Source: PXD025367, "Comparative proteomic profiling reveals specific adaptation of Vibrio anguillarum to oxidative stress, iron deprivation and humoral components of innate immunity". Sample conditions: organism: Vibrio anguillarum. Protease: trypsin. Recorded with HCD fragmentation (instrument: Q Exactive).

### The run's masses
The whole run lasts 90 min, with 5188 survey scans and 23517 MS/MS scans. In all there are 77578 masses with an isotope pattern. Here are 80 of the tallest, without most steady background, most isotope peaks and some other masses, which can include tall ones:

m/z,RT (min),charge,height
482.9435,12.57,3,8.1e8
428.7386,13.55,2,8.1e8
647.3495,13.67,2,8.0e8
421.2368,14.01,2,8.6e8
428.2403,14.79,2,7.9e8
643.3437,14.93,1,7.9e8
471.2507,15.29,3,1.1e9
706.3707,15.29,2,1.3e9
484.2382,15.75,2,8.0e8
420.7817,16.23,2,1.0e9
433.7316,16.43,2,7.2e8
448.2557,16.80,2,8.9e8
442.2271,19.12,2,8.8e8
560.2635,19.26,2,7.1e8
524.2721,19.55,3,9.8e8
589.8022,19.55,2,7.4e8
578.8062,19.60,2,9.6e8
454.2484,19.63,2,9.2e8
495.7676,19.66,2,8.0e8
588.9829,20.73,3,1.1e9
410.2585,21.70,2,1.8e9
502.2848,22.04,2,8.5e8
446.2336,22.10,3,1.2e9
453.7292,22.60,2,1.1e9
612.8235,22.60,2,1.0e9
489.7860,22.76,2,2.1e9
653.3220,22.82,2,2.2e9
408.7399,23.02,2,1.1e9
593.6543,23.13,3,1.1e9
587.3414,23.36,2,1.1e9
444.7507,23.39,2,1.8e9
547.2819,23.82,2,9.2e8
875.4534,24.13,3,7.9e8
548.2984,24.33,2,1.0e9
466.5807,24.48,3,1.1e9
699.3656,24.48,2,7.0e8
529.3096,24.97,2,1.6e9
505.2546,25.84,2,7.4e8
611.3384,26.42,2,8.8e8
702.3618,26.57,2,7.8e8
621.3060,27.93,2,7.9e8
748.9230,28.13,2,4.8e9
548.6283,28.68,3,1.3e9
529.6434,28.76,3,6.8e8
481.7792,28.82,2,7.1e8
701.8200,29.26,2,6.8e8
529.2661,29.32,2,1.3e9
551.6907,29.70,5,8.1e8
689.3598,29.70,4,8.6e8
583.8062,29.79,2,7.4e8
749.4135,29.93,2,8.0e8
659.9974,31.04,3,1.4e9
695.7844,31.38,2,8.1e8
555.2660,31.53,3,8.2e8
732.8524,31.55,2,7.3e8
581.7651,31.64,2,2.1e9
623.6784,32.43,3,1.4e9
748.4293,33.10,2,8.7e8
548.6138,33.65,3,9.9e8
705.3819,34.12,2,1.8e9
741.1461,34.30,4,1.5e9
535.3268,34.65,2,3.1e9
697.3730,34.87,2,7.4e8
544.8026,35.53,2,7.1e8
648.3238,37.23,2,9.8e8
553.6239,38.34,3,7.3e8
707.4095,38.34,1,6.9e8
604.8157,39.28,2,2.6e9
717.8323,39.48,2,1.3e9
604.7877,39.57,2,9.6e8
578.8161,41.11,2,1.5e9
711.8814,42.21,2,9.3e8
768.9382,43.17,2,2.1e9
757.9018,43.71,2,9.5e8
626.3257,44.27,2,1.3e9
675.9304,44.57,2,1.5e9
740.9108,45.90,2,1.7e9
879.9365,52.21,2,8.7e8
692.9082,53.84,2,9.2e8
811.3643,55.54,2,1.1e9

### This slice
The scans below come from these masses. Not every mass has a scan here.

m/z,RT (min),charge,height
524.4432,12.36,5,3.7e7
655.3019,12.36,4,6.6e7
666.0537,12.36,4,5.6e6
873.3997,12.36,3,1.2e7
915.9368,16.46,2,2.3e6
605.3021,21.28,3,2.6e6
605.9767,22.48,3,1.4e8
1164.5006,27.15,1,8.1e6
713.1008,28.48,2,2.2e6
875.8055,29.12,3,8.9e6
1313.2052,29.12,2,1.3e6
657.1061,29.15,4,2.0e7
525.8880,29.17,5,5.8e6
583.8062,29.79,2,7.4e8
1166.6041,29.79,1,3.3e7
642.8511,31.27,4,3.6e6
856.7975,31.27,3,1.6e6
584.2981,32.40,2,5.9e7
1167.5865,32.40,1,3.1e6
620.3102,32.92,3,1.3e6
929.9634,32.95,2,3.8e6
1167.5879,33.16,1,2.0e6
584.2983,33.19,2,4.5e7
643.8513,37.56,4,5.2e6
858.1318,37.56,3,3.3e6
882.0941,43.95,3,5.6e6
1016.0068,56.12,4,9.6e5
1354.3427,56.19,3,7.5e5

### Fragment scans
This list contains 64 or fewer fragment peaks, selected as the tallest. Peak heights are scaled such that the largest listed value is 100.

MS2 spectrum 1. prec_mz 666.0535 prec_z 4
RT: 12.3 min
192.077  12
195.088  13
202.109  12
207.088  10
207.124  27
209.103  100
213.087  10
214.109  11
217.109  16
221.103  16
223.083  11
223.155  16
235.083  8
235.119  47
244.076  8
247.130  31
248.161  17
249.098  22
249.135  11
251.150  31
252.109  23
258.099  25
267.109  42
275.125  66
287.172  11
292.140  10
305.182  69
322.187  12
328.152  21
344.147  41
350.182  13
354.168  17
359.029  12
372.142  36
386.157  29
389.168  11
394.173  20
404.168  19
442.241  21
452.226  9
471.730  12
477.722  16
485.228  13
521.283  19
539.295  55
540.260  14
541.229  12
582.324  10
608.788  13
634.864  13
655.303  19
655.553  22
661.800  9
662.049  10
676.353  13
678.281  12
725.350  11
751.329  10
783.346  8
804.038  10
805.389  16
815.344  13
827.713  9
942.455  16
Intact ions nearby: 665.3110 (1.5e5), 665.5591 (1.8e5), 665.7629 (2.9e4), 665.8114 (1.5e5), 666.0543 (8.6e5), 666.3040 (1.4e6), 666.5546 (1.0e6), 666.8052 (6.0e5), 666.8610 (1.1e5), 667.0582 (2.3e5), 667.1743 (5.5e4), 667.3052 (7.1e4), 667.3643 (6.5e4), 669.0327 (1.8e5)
Ions assigned: 305.182 -> y3 | 539.295 -> y5 | 386.157 -> int(HEH-H2O) | 252.109 -> b2 | 442.241 -> y4 | 404.168 -> int(HEH) | 521.283 -> y5-H2O | 248.161 -> y2 | 942.455 -> y8 | 805.389 -> y7 | 540.260 -> y9²⁺ | 195.088 -> b3²⁺ | 676.353 -> y6 | 608.788 -> y10²⁺ | 471.730 -> y8²⁺ | 541.229 -> int(HEHH) | 322.187 -> int(AHL) | 389.168 -> b3 | 287.172 -> y3-H2O | 662.049 -> p-NH3⁴⁺ 13C | 804.038 -> y19³⁺ | 292.140 -> int(PHG) | 661.800 -> p-NH3⁴⁺ | 827.713 -> y20³⁺
Peptide: [Carbamyl]-HAHLHEHEHHHHHHEHPHGTK, probability 0.50 or something unlisted, probability 0.50

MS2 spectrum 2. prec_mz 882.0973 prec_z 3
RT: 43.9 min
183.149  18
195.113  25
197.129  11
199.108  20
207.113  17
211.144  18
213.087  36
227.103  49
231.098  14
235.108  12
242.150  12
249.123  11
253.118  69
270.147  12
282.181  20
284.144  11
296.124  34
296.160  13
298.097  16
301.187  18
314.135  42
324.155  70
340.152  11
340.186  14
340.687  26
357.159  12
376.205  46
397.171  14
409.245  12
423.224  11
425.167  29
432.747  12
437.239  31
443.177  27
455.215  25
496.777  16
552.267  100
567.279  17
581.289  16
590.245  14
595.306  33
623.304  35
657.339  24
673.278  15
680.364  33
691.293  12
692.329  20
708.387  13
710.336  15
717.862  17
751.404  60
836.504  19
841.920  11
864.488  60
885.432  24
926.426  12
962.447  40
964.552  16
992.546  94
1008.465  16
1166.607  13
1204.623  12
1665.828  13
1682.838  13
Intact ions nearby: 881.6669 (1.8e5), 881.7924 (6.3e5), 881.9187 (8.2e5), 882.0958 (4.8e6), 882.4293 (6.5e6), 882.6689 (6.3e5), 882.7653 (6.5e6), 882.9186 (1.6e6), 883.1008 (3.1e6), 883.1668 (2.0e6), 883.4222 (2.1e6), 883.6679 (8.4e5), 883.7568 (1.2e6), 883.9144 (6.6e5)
Ions assigned: 552.267 -> int(PPELD) | 992.546 -> b8 | 324.155 -> int(PPE) | 253.118 -> y2 | 864.488 -> b7 | 751.404 -> b6 | 376.205 -> b6²⁺ | 314.135 -> int(PDT) | 962.447 -> y9 | 623.304 -> int(PPELDA) | 296.124 -> int(PDT-H2O) | 680.364 -> b5 | 437.239 -> int(PPEL) | 443.177 -> int(PDTE) | 340.687 -> b5²⁺ | 455.215 -> int(PELD) | 717.862 -> b12²⁺ | 567.279 -> b4 | 964.552 -> a8 | 496.777 -> b8²⁺ | 340.186 -> int(PEL) | 590.245 -> int(PDTEF) | 296.160 -> int(TPP) | 1682.838 -> b14 | 235.108 -> y2-H2O | 691.293 -> int(PDTEFT) | 1204.623 -> b10 | 432.747 -> b7²⁺ | 284.144 -> b4²⁺ | 340.152 -> y3 | 841.920 -> b14²⁺
Peptide: RHC[Carbamidomethyl]ILAIQPDTEFTPPELDASSF, probability 0.90

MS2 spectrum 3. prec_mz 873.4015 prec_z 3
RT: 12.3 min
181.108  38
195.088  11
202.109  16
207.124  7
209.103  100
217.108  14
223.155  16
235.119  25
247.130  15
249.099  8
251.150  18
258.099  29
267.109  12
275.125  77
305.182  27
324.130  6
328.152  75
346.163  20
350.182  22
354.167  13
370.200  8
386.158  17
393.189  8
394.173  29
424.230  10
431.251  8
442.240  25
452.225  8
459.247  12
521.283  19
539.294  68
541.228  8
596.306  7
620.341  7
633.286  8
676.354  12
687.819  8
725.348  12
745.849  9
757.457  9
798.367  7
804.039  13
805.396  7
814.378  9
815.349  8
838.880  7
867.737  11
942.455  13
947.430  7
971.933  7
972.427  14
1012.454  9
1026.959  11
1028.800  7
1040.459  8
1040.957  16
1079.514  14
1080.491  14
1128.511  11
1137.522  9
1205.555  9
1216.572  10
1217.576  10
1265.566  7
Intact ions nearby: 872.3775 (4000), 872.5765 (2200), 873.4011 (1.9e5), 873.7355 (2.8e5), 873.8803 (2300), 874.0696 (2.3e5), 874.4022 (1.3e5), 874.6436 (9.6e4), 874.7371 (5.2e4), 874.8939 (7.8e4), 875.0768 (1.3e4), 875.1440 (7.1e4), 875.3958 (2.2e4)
Ions assigned: 209.103 -> b2 | 275.125 -> int(HH) | 328.152 -> b3-H2O | 539.294 -> y5 | 181.108 -> a2 | 305.182 -> y3 | 235.119 -> int(HP) | 442.240 -> y4 | 346.163 -> b3 | 521.283 -> y5-H2O | 251.150 -> int(HL) | 223.155 -> int(HL-CO) | 1040.957 -> b16²⁺ 13C | 247.130 -> int(HH-CO) | 1079.514 -> y9 | 972.427 -> b15²⁺ 13C | 804.039 -> y19³⁺ | 942.455 -> y8 | 267.109 -> int(HE) | 459.247 -> b4 | 725.348 -> b6 | 676.354 -> y6 | 1128.511 -> b9 | 195.088 -> int(HG) | 1217.576 -> y10 13C | 1216.572 -> y10 | 424.230 -> y4-H2O | 1205.555 -> y19²⁺ | 745.849 -> y12²⁺ | 814.378 -> y13²⁺ | 633.286 -> b10²⁺ | 541.228 -> int(HEHH) | 393.189 -> int(PHGT) | 1040.459 -> b16²⁺ | 249.099 -> int(HE-H2O) | 431.251 -> a4 | 971.933 -> b15²⁺ | 596.306 -> b5 | 805.396 -> y7 | 207.124 -> int(HP-CO) | 1265.566 -> b10 | 838.880 -> b13²⁺ | 947.430 -> y15²⁺
Peptide: HAHLHEHEHHHHHHEHPHGTK, probability 0.99

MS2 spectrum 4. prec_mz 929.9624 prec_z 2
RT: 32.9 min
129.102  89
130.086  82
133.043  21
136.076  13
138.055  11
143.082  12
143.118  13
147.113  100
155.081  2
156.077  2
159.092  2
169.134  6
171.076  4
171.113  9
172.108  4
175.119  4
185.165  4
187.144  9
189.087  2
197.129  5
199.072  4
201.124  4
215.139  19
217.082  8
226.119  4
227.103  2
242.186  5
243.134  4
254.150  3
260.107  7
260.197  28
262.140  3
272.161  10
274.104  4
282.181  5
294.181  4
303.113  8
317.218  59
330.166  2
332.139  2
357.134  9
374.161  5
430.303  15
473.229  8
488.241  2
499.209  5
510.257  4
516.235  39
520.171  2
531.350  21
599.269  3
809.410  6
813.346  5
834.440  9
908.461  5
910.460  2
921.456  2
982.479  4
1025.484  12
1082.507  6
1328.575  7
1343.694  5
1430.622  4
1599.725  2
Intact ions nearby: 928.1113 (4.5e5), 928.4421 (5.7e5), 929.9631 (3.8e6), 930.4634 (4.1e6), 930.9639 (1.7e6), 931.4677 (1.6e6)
Ions assigned: 147.113 -> y1 | 129.102 -> y1-H2O | 130.086 -> y1-NH3 | 317.218 -> y3 | 516.235 -> b4 | 260.197 -> y2 | 133.043 -> imm(C(cam)) | 531.350 -> y5 | 215.139 -> int(TL) | 430.303 -> y4 | 143.118 -> int(LG-CO) | 1025.484 -> b9 | 143.082 -> b1 | 272.161 -> int(TLG) | 834.440 -> y8 | 171.113 -> int(LG) | 187.144 -> int(TL-CO) | 217.082 -> int(TD) | 303.113 -> b2 | 1328.575 -> b12 | 169.134 -> int(PV-CO) | 1082.507 -> b10 | 809.410 -> b7 | 197.129 -> int(PV) | 374.161 -> int(C[Carbamidomethyl]GR) | 242.186 -> y2-H2O | 1343.694 -> y13 | 499.209 -> b4-NH3 | 199.072 -> int(TD-H2O) | 201.124 -> int(VT) | 510.257 -> int(PPVTD) | 294.181 -> int(PPV) | 274.104 -> int(TDG) | 254.150 -> int(TLG-H2O) | 332.139 -> a3 | 488.241 -> a4 | 189.087 -> int(TD-CO) | 330.166 -> int(DTL) | 921.456 -> p-NH3²⁺ | 1599.725 -> b15 | 910.460 -> b8
Peptide: [Carbamyl]-VC[Carbamidomethyl]GRPPVTDGMDTLGLK, probability 0.90

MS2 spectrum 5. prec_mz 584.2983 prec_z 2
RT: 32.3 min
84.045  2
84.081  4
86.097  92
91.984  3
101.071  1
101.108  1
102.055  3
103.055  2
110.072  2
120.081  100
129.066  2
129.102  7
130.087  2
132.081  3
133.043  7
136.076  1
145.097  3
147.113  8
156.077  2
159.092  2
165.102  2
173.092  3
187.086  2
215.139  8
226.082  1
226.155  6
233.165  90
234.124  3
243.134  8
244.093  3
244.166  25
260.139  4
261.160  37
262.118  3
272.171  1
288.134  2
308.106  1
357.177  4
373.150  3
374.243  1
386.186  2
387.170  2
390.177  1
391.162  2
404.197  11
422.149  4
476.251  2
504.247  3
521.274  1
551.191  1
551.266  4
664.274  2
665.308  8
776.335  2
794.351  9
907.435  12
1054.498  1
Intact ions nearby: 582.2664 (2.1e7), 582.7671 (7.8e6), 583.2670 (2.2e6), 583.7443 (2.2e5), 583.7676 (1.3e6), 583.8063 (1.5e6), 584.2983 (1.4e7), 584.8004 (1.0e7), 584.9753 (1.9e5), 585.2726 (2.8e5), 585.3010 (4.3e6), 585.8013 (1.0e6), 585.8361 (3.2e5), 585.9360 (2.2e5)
Ions assigned: 120.081 -> imm(F) | 86.097 -> imm(L/I) | 233.165 -> a2 | 261.160 -> b2 | 244.166 -> y2 | 907.435 -> y7 | 404.197 -> y3 | 794.351 -> y6 | 215.139 -> int(LQ[Deamidated]-CO) | 243.134 -> int(LQ[Deamidated]) | 665.308 -> y5 | 147.113 -> y1 | 133.043 -> imm(C(cam)) | 129.102 -> y1-H2O | 226.155 -> y2-H2O | 84.081 -> imm(K-NH3) | 422.149 -> int(NFC[Carbamidomethyl]) | 357.177 -> int(LQ[Deamidated]N) | 551.266 -> y4 | 234.124 -> int(NF-CO) | 244.093 -> int(Q[Deamidated]N) | 262.118 -> int(NF) | 504.247 -> int(FLQ[Deamidated]N) | 130.087 -> y1-NH3 | 391.162 -> int(Q[Deamidated]NF) | 387.170 -> y3-NH3 | 386.186 -> y3-H2O | 1054.498 -> y8 | 308.106 -> int(FC[Carbamidomethyl]) | 374.243 -> b3 | 551.191 -> int(Q[Deamidated]NFC[Carbamidomethyl]) | 101.108 -> imm(K)
Peptide: LFLQ[Deamidated]NFC[Carbamidomethyl]PK, probability 0.99

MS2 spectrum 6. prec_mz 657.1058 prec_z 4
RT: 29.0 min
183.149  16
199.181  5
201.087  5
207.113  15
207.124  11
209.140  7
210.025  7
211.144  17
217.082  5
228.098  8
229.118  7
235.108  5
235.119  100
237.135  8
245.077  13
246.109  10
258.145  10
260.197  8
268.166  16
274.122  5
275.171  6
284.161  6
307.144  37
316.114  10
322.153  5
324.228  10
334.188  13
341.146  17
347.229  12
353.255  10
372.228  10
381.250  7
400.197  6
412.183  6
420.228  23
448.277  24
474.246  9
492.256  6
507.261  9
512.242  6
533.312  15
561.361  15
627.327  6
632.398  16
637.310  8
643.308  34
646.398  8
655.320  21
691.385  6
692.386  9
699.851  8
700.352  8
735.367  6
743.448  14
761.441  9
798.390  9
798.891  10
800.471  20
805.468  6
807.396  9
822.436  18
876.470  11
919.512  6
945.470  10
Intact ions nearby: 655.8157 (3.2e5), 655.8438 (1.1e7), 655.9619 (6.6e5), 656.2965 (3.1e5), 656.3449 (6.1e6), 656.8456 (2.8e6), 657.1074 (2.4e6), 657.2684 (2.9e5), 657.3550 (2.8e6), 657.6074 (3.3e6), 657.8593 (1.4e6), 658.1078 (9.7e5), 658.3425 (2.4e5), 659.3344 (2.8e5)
Ions assigned: 307.144 -> y2 | 643.308 -> b11²⁺ | 420.228 -> y3 | 800.471 -> y7 | 341.146 -> int(PQD) | 268.166 -> int(GPL) | 533.312 -> y4 | 743.448 -> y6 | 324.228 -> int(PLI) | 945.470 -> b8 | 798.891 -> b15-H2O²⁺ 13C | 372.228 -> y6²⁺ | 258.145 -> int(SGL) | 807.396 -> b15²⁺ | 798.390 -> b15-H2O²⁺ | 700.352 -> b12²⁺ 13C | 699.851 -> b12²⁺ | 646.398 -> y5 | 381.250 -> int(GPLI) | 400.197 -> b3 | 735.367 -> b13²⁺ | 412.183 -> int(APQD)
Peptide: VYHSHLHAPQDIASGLVGPLIIC[Carbamidomethyl]K, probability 0.99

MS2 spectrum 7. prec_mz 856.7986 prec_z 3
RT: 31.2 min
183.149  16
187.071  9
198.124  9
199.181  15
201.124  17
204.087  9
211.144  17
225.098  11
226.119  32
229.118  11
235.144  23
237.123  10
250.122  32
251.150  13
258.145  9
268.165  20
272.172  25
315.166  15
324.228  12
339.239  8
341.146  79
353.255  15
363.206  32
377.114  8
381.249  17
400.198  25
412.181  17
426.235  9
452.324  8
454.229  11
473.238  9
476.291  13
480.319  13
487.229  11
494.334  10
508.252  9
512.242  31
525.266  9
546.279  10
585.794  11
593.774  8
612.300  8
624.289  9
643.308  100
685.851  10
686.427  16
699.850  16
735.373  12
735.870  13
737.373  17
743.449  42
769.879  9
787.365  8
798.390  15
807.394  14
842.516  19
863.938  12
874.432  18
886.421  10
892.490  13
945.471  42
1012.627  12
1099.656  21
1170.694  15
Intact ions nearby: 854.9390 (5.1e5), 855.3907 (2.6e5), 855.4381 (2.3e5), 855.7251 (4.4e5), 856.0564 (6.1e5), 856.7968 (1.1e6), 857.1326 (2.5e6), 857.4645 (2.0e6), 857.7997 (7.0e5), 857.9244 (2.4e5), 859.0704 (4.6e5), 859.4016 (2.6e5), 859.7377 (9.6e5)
Relative to scan 6, this peptide measures about 57.02 Da lighter. The peaks in common include that scan's b3, b8, b11²⁺, b12²⁺, b13²⁺ and b15²⁺. Moved by the same mass: scan 6's y2 to 250.122, y3 to 363.206, y4 to 476.291, y6 to 686.427, y7 to 743.449.
Ions assigned: 643.308 -> b11²⁺ | 341.146 -> int(PQD) | 743.449 -> y7 | 945.471 -> b8 | 226.119 -> int(PQ) | 363.206 -> y3 | 250.122 -> y2 | 400.198 -> b3 | 235.144 -> a2 | 1099.656 -> y11 | 268.165 -> int(GPL) | 842.516 -> y8 | 874.432 -> b7 | 211.144 -> int(PL) | 412.181 -> int(APQD) | 201.124 -> int(DI-CO) | 381.249 -> int(GPLI) | 737.373 -> b6 | 699.850 -> b12²⁺ | 686.427 -> y6 | 183.149 -> int(PL-CO) | 798.390 -> b15-H2O²⁺ | 1170.694 -> y12 | 807.394 -> b15²⁺ | 735.870 -> b13²⁺ 13C | 476.291 -> y4 | 251.150 -> int(HL) | 1012.627 -> y10 | 863.938 -> b16²⁺ | 324.228 -> int(PLI) | 735.373 -> b13²⁺ | 585.794 -> b10²⁺ | 229.118 -> int(DI) | 225.098 -> int(HS) | 454.229 -> int(PQDI) | 487.229 -> b4 | 525.266 -> int(PQDIA) | 624.289 -> b5 | 473.238 -> b8²⁺ | 198.124 -> int(PQ-CO) | 258.145 -> int(SGL) | 769.879 -> b14-H2O²⁺ | 612.300 -> int(PQDIAS)
Peptide: VYHSHLHAPQDIASGLVGPLIICK, probability 0.99

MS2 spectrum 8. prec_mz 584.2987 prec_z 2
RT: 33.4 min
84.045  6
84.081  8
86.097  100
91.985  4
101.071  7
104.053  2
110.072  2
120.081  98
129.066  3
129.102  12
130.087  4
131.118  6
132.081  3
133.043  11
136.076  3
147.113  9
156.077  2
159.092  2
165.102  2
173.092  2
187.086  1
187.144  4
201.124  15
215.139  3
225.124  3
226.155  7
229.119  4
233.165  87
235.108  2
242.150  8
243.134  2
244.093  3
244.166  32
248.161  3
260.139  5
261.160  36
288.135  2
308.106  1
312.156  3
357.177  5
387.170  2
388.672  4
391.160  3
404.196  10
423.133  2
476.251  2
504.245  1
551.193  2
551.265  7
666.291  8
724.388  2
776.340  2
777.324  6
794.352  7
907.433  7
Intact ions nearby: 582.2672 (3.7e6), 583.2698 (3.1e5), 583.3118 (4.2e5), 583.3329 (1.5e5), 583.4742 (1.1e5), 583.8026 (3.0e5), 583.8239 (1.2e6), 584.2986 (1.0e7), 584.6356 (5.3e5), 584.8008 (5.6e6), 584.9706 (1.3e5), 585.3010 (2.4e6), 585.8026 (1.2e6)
Same precursor as scan 5. A modification may sit on another residue here, which would move the fragments between the two sites. Shared peaks include that scan's b2, y1, y2, y3, y4, y6 and y7.
Ions assigned: 86.097 -> imm(L/I) | 120.081 -> imm(F) | 233.165 -> a2 | 261.160 -> b2 | 244.166 -> y2 | 129.102 -> y1-H2O | 133.043 -> imm(C(cam)) | 404.196 -> y3 | 147.113 -> y1 | 666.291 -> y5 | 84.081 -> imm(K-NH3) | 242.150 -> int(LQ) | 551.265 -> y4 | 794.352 -> y6 | 226.155 -> y2-H2O | 907.433 -> y7 | 101.071 -> imm(Q) | 84.045 -> imm(Q-NH3) | 777.324 -> y6-NH3 | 357.177 -> int(LQN[Deamidated]) | 130.087 -> y1-NH3 | 391.160 -> int(QN[Deamidated]F) | 244.093 -> int(QN[Deamidated]) | 423.133 -> int(N[Deamidated]FC[Carbamidomethyl]) | 551.193 -> int(QN[Deamidated]FC[Carbamidomethyl]) | 387.170 -> y3-NH3 | 308.106 -> int(FC[Carbamidomethyl]) | 504.245 -> int(FLQN[Deamidated])
Peptide: LFLQN[Deamidated]FC[Carbamidomethyl]PK, probability 0.98

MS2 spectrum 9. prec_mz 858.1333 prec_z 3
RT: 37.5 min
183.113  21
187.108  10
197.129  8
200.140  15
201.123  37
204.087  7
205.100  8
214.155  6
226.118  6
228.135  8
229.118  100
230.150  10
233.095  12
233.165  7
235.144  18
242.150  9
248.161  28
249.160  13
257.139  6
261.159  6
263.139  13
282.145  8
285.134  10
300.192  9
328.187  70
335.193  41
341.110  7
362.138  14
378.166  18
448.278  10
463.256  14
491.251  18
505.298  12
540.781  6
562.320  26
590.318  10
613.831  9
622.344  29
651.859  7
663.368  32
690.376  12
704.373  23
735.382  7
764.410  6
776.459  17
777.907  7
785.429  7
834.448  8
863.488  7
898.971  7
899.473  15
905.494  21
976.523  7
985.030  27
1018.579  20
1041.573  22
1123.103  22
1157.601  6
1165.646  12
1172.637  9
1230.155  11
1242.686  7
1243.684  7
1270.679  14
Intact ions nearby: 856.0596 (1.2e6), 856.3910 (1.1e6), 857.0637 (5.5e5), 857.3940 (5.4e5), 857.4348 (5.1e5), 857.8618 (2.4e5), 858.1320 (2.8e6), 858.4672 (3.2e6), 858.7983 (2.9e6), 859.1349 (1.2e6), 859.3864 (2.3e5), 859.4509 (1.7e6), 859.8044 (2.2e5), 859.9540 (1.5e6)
Ions assigned: 229.118 -> b2 | 328.187 -> b3 | 335.193 -> y3 | 201.123 -> a2 | 663.368 -> y7 | 248.161 -> y2 | 985.030 -> y18²⁺ | 562.320 -> y6 | 704.373 -> b12²⁺ | 1123.103 -> y20²⁺ | 1041.573 -> y19²⁺ | 905.494 -> y9 | 1018.579 -> y10 | 491.251 -> b4 | 378.166 -> int(DVY) | 235.144 -> int(VY-CO) | 776.459 -> y8 | 899.473 -> b15²⁺ 13C | 200.140 -> int(IN-CO) | 463.256 -> a4 | 1270.679 -> b11 | 263.139 -> int(VY) | 1165.646 -> y11 | 505.298 -> y5 | 1230.155 -> y22²⁺ | 448.278 -> y4 | 230.150 -> y2-H2O | 285.134 -> int(HF) | 300.192 -> a3 | 1172.637 -> y21²⁺ | 228.135 -> int(IN) | 834.448 -> b14²⁺ | 863.488 -> y16²⁺ | 898.971 -> b15²⁺ | 777.907 -> b13²⁺ | 1243.684 -> a11 13C | 233.165 -> int(FL-CO) | 1242.686 -> a11 | 785.429 -> y15²⁺ | 976.523 -> y18-NH3²⁺ | 651.859 -> y12²⁺ | 1157.601 -> b10 | 261.159 -> int(FL) | 257.139 -> int(HF-CO)
Peptide: IDVYINERPGIHFLEITGGLSTK, probability 0.99

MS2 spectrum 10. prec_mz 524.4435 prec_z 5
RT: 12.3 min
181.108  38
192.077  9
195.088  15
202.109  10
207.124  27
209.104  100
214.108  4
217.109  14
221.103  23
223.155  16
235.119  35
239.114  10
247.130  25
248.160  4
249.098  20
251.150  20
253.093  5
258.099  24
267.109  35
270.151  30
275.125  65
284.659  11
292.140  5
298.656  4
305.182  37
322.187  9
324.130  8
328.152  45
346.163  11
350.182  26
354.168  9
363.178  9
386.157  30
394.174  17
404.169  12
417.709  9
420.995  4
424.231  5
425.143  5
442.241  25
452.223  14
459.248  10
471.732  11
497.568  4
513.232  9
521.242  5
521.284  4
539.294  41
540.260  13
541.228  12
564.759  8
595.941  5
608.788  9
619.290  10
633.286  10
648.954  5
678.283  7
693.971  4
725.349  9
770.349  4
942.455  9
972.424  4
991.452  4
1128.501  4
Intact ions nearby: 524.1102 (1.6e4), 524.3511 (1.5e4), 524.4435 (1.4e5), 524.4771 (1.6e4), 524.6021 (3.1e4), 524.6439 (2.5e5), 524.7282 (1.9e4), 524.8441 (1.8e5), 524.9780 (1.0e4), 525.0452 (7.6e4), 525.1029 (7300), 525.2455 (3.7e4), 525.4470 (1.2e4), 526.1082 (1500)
Same neutral mass as scan 3, in a different charge state and at about the same time. The peaks in common include scan 3's b4, b6, b9, b10²⁺, y3, y4, y5 and y8.
Ions assigned: 209.104 -> b2 | 275.125 -> int(HH) | 328.152 -> b3-H2O | 539.294 -> y5 | 181.108 -> a2 | 305.182 -> y3 | 235.119 -> int(HP) | 267.109 -> int(HE) | 386.157 -> int(HEH-H2O) | 270.151 -> y5²⁺ | 207.124 -> int(HP-CO) | 247.130 -> int(HH-CO) | 442.241 -> y4 | 251.150 -> int(HL) | 249.098 -> int(HE-H2O) | 223.155 -> int(HL-CO) | 195.088 -> int(HG) | 540.260 -> y9²⁺ | 541.228 -> int(HEHH) | 404.169 -> int(HEH) | 346.163 -> b3 | 471.732 -> y8²⁺ | 633.286 -> b10²⁺ | 239.114 -> int(HE-CO) | 459.248 -> b4 | 608.788 -> y10²⁺ | 354.168 -> b6-H2O²⁺ | 322.187 -> int(AHL) | 363.178 -> b6²⁺ | 942.455 -> y8 | 725.349 -> b6 | 564.759 -> b9²⁺ | 424.231 -> y4-H2O | 292.140 -> int(PHG) | 693.971 -> b16³⁺ | 1128.501 -> b9 | 991.452 -> b8 | 298.656 -> b5²⁺ | 497.568 -> y12³⁺ | 248.160 -> y2 | 521.284 -> y5-H2O | 770.349 -> b12²⁺
Peptide: HAHLHEHEHHHHHHEHPHGTK, probability 0.99

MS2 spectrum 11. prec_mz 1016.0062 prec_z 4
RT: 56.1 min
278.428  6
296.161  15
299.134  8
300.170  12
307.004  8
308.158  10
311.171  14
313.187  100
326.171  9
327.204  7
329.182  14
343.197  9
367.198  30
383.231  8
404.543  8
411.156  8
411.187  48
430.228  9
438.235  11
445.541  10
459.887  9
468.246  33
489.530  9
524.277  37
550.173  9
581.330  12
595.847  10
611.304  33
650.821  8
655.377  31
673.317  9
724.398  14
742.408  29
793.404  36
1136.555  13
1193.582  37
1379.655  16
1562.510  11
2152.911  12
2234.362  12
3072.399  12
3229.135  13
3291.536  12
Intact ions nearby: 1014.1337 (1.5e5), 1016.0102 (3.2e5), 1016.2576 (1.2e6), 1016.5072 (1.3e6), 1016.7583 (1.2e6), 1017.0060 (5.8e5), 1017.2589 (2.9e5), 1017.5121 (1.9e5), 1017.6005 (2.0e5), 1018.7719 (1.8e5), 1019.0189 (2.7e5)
Ions assigned: 313.187 -> b3 | 411.187 -> int(PPTD) | 524.277 -> b5-H2O | 1193.582 -> y12 | 793.404 -> y7 | 468.246 -> y4 | 611.304 -> int(PPTDLS) | 655.377 -> b6 | 367.198 -> y3 | 742.408 -> b7 | 1379.655 -> y13 | 296.161 -> b3-NH3 | 724.398 -> b7-H2O | 311.171 -> int(VTQ-H2O) | 329.182 -> int(VTQ) | 1136.555 -> y11 | 300.170 -> int(LW) | 581.330 -> y5 | 326.171 -> int(PDI) | 430.228 -> int(TQLS) | 343.197 -> int(TQL)
Peptide: NVVTQLSPPTDLSTQSNADTGELTVLWGGANTPDITGYK, probability 0.90

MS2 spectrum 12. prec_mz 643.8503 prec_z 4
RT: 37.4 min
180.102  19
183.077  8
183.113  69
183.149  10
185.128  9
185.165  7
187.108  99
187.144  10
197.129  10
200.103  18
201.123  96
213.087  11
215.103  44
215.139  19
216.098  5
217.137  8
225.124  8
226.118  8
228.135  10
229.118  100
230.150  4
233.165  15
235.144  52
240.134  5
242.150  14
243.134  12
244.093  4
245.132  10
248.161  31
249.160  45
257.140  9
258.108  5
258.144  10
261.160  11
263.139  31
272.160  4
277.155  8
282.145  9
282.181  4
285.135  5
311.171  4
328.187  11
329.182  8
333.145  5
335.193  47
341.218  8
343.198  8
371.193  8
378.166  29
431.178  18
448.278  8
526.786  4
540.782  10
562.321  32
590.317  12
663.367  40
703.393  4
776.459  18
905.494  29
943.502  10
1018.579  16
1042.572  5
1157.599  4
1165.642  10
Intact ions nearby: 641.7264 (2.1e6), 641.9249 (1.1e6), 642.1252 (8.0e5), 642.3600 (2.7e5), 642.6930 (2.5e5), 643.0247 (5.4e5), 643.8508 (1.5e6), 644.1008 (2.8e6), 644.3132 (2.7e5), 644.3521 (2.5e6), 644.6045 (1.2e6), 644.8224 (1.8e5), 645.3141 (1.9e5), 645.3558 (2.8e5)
The same neutral mass as scan 9, in a different charge state and at about the same time. Recurring here: that scan's y3, y4, y6, y7, y8, y9, y10 and y11.
Ions assigned: 229.118 -> b2 | 201.123 -> a2 | 335.193 -> y3 | 663.367 -> y7 | 562.321 -> y6 | 248.161 -> y2 | 378.166 -> int(DVY) | 905.494 -> y9 | 776.459 -> y8 | 1018.579 -> y10 | 328.187 -> b3 | 1165.642 -> y11 | 258.144 -> int(GLS) | 228.135 -> int(GGL) | 329.182 -> int(ITGG) | 448.278 -> y4 | 216.098 -> int(TGG) | 240.134 -> int(GLS-H2O) | 272.160 -> int(ITG) | 1157.599 -> b10 | 230.150 -> y2-H2O
Peptide: IDVYINERPGIHFLEITGGLSTK, probability 0.99

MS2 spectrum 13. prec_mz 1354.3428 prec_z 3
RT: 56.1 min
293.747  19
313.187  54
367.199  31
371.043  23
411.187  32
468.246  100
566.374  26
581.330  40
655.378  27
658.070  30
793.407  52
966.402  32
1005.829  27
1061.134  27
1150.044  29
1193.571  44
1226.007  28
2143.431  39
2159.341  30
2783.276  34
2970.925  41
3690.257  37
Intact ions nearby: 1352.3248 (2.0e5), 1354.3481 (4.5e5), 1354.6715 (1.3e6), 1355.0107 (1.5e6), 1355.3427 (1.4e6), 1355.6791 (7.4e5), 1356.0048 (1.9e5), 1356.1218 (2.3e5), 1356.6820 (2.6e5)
Same neutral mass as scan 11, in a different charge state and at about the same time. The peaks in common include scan 11's b3, b6, y3, y4, y5, y7 and y12.
Ions assigned: 468.246 -> y4 | 313.187 -> b3 | 793.407 -> y7 | 1193.571 -> y12 | 581.330 -> y5 | 411.187 -> int(PPTD) | 367.199 -> y3 | 655.378 -> b6
Peptide: NVVTQLSPPTDLSTQSNADTGELTVLWGGANTPDITGYK, probability 0.60 or something unlisted, probability 0.40

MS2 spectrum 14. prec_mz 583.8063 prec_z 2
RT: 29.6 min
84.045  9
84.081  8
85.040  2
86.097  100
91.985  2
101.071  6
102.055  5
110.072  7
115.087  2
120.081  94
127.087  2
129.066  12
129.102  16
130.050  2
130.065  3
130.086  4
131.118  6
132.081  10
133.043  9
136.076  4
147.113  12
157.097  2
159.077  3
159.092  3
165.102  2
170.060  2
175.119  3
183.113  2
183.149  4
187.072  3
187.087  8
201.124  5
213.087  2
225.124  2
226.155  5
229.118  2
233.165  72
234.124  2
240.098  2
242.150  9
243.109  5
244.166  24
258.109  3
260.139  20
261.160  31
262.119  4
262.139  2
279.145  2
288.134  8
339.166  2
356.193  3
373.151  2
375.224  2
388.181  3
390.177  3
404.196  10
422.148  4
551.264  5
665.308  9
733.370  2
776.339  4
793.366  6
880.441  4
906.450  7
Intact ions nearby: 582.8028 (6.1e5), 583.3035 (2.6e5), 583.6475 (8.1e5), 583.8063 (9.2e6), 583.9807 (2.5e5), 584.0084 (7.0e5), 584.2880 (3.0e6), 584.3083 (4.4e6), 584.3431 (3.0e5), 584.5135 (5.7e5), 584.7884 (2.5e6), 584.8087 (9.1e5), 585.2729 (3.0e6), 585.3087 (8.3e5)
Against scan 5, this peptide measures about 0.98 Da lighter. Shared peaks include that scan's b2, y1, y2, y3, y4 and y5. Shifted by that mass: scan 5's y6 to 793.366, y7 to 906.450.
Ions assigned: 86.097 -> imm(L/I) | 120.081 -> imm(F) | 233.165 -> a2 | 261.160 -> b2 | 244.166 -> y2 | 129.102 -> y1-H2O | 147.113 -> y1 | 404.196 -> y3 | 84.045 -> imm(Q-NH3) | 242.150 -> int(LQ) | 665.308 -> y5 | 133.043 -> imm(C(cam)) | 84.081 -> imm(K-NH3) | 906.450 -> y7 | 101.071 -> imm(Q) | 793.366 -> y6 | 226.155 -> y2-H2O | 551.264 -> y4 | 243.109 -> int(QN) | 776.339 -> y6-NH3 | 262.119 -> int(NF) | 130.086 -> y1-NH3 | 422.148 -> int(NFC[Carbamidomethyl]) | 390.177 -> int(QNF) | 356.193 -> int(LQN) | 234.124 -> int(NF-CO)
Peptide: LFLQNFC[Carbamidomethyl]PK, probability 0.99

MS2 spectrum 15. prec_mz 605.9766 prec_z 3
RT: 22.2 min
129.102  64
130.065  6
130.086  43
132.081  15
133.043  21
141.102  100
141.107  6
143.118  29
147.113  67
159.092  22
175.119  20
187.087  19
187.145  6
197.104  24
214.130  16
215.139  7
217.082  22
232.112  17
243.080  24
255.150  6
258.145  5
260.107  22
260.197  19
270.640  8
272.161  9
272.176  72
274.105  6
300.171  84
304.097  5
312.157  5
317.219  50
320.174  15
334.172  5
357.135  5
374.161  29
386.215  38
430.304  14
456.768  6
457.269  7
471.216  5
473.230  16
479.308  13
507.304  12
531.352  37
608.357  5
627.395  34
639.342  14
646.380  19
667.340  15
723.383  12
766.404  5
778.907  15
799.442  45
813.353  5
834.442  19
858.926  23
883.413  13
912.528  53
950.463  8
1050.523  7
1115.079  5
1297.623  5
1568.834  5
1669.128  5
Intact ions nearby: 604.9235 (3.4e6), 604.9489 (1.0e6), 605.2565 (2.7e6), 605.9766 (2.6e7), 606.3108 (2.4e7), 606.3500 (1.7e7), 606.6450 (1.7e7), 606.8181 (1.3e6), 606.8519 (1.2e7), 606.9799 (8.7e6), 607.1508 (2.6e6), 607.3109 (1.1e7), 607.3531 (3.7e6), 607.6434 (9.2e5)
Compared with scan 4, this peptide measures about 43.00 Da lighter. Shared peaks include that scan's y1, y2, y3, y4, y5 and y8. Moved by the same mass: scan 4's b2 to 260.107, b4 to 473.230, b7 to 766.404.
Ions assigned: 147.113 -> y1 | 129.102 -> y1-H2O | 317.219 -> y3 | 130.086 -> y1-NH3 | 531.352 -> y5 | 374.161 -> int(C[Carbamidomethyl]GR) | 858.926 -> y16²⁺ | 260.107 -> b2 | 133.043 -> imm(C(cam)) | 260.197 -> y2 | 646.380 -> y6 | 834.442 -> y8 | 232.112 -> a2 | 473.230 -> b4 | 667.340 -> b6 | 778.907 -> y15²⁺ | 430.304 -> y4 | 639.342 -> a6 | 272.161 -> int(TLG) | 1050.523 -> y10 | 274.105 -> int(TDG) | 766.404 -> b7 | 471.216 -> int(C[Carbamidomethyl]GRP) | 304.097 -> int(DGM) | 334.172 -> b6²⁺
Peptide: VC[Carbamidomethyl]GRPPVTDGMDTLGLK, probability 0.99
Probably co-isolated: IWIGDLKPNR (2+), giving 175.119 -> y1 | 300.171 -> b2 | 386.215 -> y3 | 627.395 -> y5 | 799.442 -> y7 | 912.528 -> y8

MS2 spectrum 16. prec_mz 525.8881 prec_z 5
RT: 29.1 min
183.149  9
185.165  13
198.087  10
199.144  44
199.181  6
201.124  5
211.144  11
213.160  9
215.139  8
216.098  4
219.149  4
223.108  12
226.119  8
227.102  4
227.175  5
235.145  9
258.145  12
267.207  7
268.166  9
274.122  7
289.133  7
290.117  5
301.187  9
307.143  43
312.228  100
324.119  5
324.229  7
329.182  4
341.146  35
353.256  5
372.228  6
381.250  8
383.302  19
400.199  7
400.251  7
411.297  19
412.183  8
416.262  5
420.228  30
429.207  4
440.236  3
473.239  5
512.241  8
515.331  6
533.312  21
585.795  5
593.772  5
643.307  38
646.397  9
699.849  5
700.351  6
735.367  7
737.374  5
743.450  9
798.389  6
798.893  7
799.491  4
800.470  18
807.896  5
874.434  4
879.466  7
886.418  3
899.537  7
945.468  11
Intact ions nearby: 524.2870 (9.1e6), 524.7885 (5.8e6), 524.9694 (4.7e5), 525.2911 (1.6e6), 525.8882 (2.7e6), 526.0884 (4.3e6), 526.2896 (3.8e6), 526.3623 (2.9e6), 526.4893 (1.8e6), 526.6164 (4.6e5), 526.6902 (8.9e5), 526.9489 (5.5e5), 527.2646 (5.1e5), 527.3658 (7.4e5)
Same neutral mass as scan 6, at another charge and at about the same time. The peaks in common include that scan's b13²⁺, y2, y3, y4, y5, y6, y6²⁺ and y7.
Ions assigned: 307.143 -> y2 | 643.307 -> b11²⁺ | 341.146 -> int(PQD) | 420.228 -> y3 | 533.312 -> y4 | 800.470 -> y7 | 258.145 -> int(SGL) | 945.468 -> b8 | 198.087 -> int(ASG-H2O) | 268.166 -> int(GPL) | 743.450 -> y6 | 646.397 -> y5 | 235.145 -> a2 | 412.183 -> int(APQD) | 381.250 -> int(GPLI) | 735.367 -> b13²⁺ | 798.893 -> b15-H2O²⁺ 13C | 324.229 -> int(PLI) | 400.199 -> b3 | 289.133 -> y2-H2O | 899.537 -> y8 | 700.351 -> b12²⁺ 13C | 372.228 -> y6²⁺ | 798.389 -> b15-H2O²⁺ | 737.374 -> b6 | 585.795 -> b10²⁺ | 473.239 -> b8²⁺ | 290.117 -> y2-NH3 | 699.849 -> b12²⁺ | 874.434 -> b7 | 216.098 -> int(ASG) | 429.207 -> b11³⁺ | 329.182 -> int(IASG)
Peptide: VYHSHLHAPQDIASGLVGPLIIC[Carbamidomethyl]K, probability 0.99

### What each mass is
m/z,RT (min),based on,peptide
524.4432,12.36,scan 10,HAHLHEHEHHHHHHEHPHGTK
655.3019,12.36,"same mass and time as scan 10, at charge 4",HAHLHEHEHHHHHHEHPHGTK
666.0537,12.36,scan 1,[Carbamyl]-HAHLHEHEHHHHHHEHPHGTK (uncertain)
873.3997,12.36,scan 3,HAHLHEHEHHHHHHEHPHGTK
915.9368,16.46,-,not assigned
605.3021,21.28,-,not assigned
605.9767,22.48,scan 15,VC[Carbamidomethyl]GRPPVTDGMDTLGLK
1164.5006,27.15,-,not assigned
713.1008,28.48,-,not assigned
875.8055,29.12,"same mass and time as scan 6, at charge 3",VYHSHLHAPQDIASGLVGPLIIC[Carbamidomethyl]K
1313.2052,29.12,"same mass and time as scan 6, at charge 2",VYHSHLHAPQDIASGLVGPLIIC[Carbamidomethyl]K
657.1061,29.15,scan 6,VYHSHLHAPQDIASGLVGPLIIC[Carbamidomethyl]K
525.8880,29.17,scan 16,VYHSHLHAPQDIASGLVGPLIIC[Carbamidomethyl]K
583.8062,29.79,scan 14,LFLQNFC[Carbamidomethyl]PK
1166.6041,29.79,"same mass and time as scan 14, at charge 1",LFLQNFC[Carbamidomethyl]PK
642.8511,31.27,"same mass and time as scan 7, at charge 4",VYHSHLHAPQDIASGLVGPLIICK
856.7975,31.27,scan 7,VYHSHLHAPQDIASGLVGPLIICK
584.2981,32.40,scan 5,LFLQ[Deamidated]NFC[Carbamidomethyl]PK
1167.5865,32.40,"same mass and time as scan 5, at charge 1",LFLQ[Deamidated]NFC[Carbamidomethyl]PK
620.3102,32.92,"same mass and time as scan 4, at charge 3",[Carbamyl]-VC[Carbamidomethyl]GRPPVTDGMDTLGLK
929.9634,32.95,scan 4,[Carbamyl]-VC[Carbamidomethyl]GRPPVTDGMDTLGLK
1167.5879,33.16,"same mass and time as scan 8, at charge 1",LFLQN[Deamidated]FC[Carbamidomethyl]PK
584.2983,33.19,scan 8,LFLQN[Deamidated]FC[Carbamidomethyl]PK
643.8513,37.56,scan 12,IDVYINERPGIHFLEITGGLSTK
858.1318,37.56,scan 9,IDVYINERPGIHFLEITGGLSTK
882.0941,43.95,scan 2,RHC[Carbamidomethyl]ILAIQPDTEFTPPELDASSF
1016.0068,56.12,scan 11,NVVTQLSPPTDLSTQSNADTGELTVLWGGANTPDITGYK
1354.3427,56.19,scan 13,NVVTQLSPPTDLSTQSNADTGELTVLWGGANTPDITGYK (uncertain)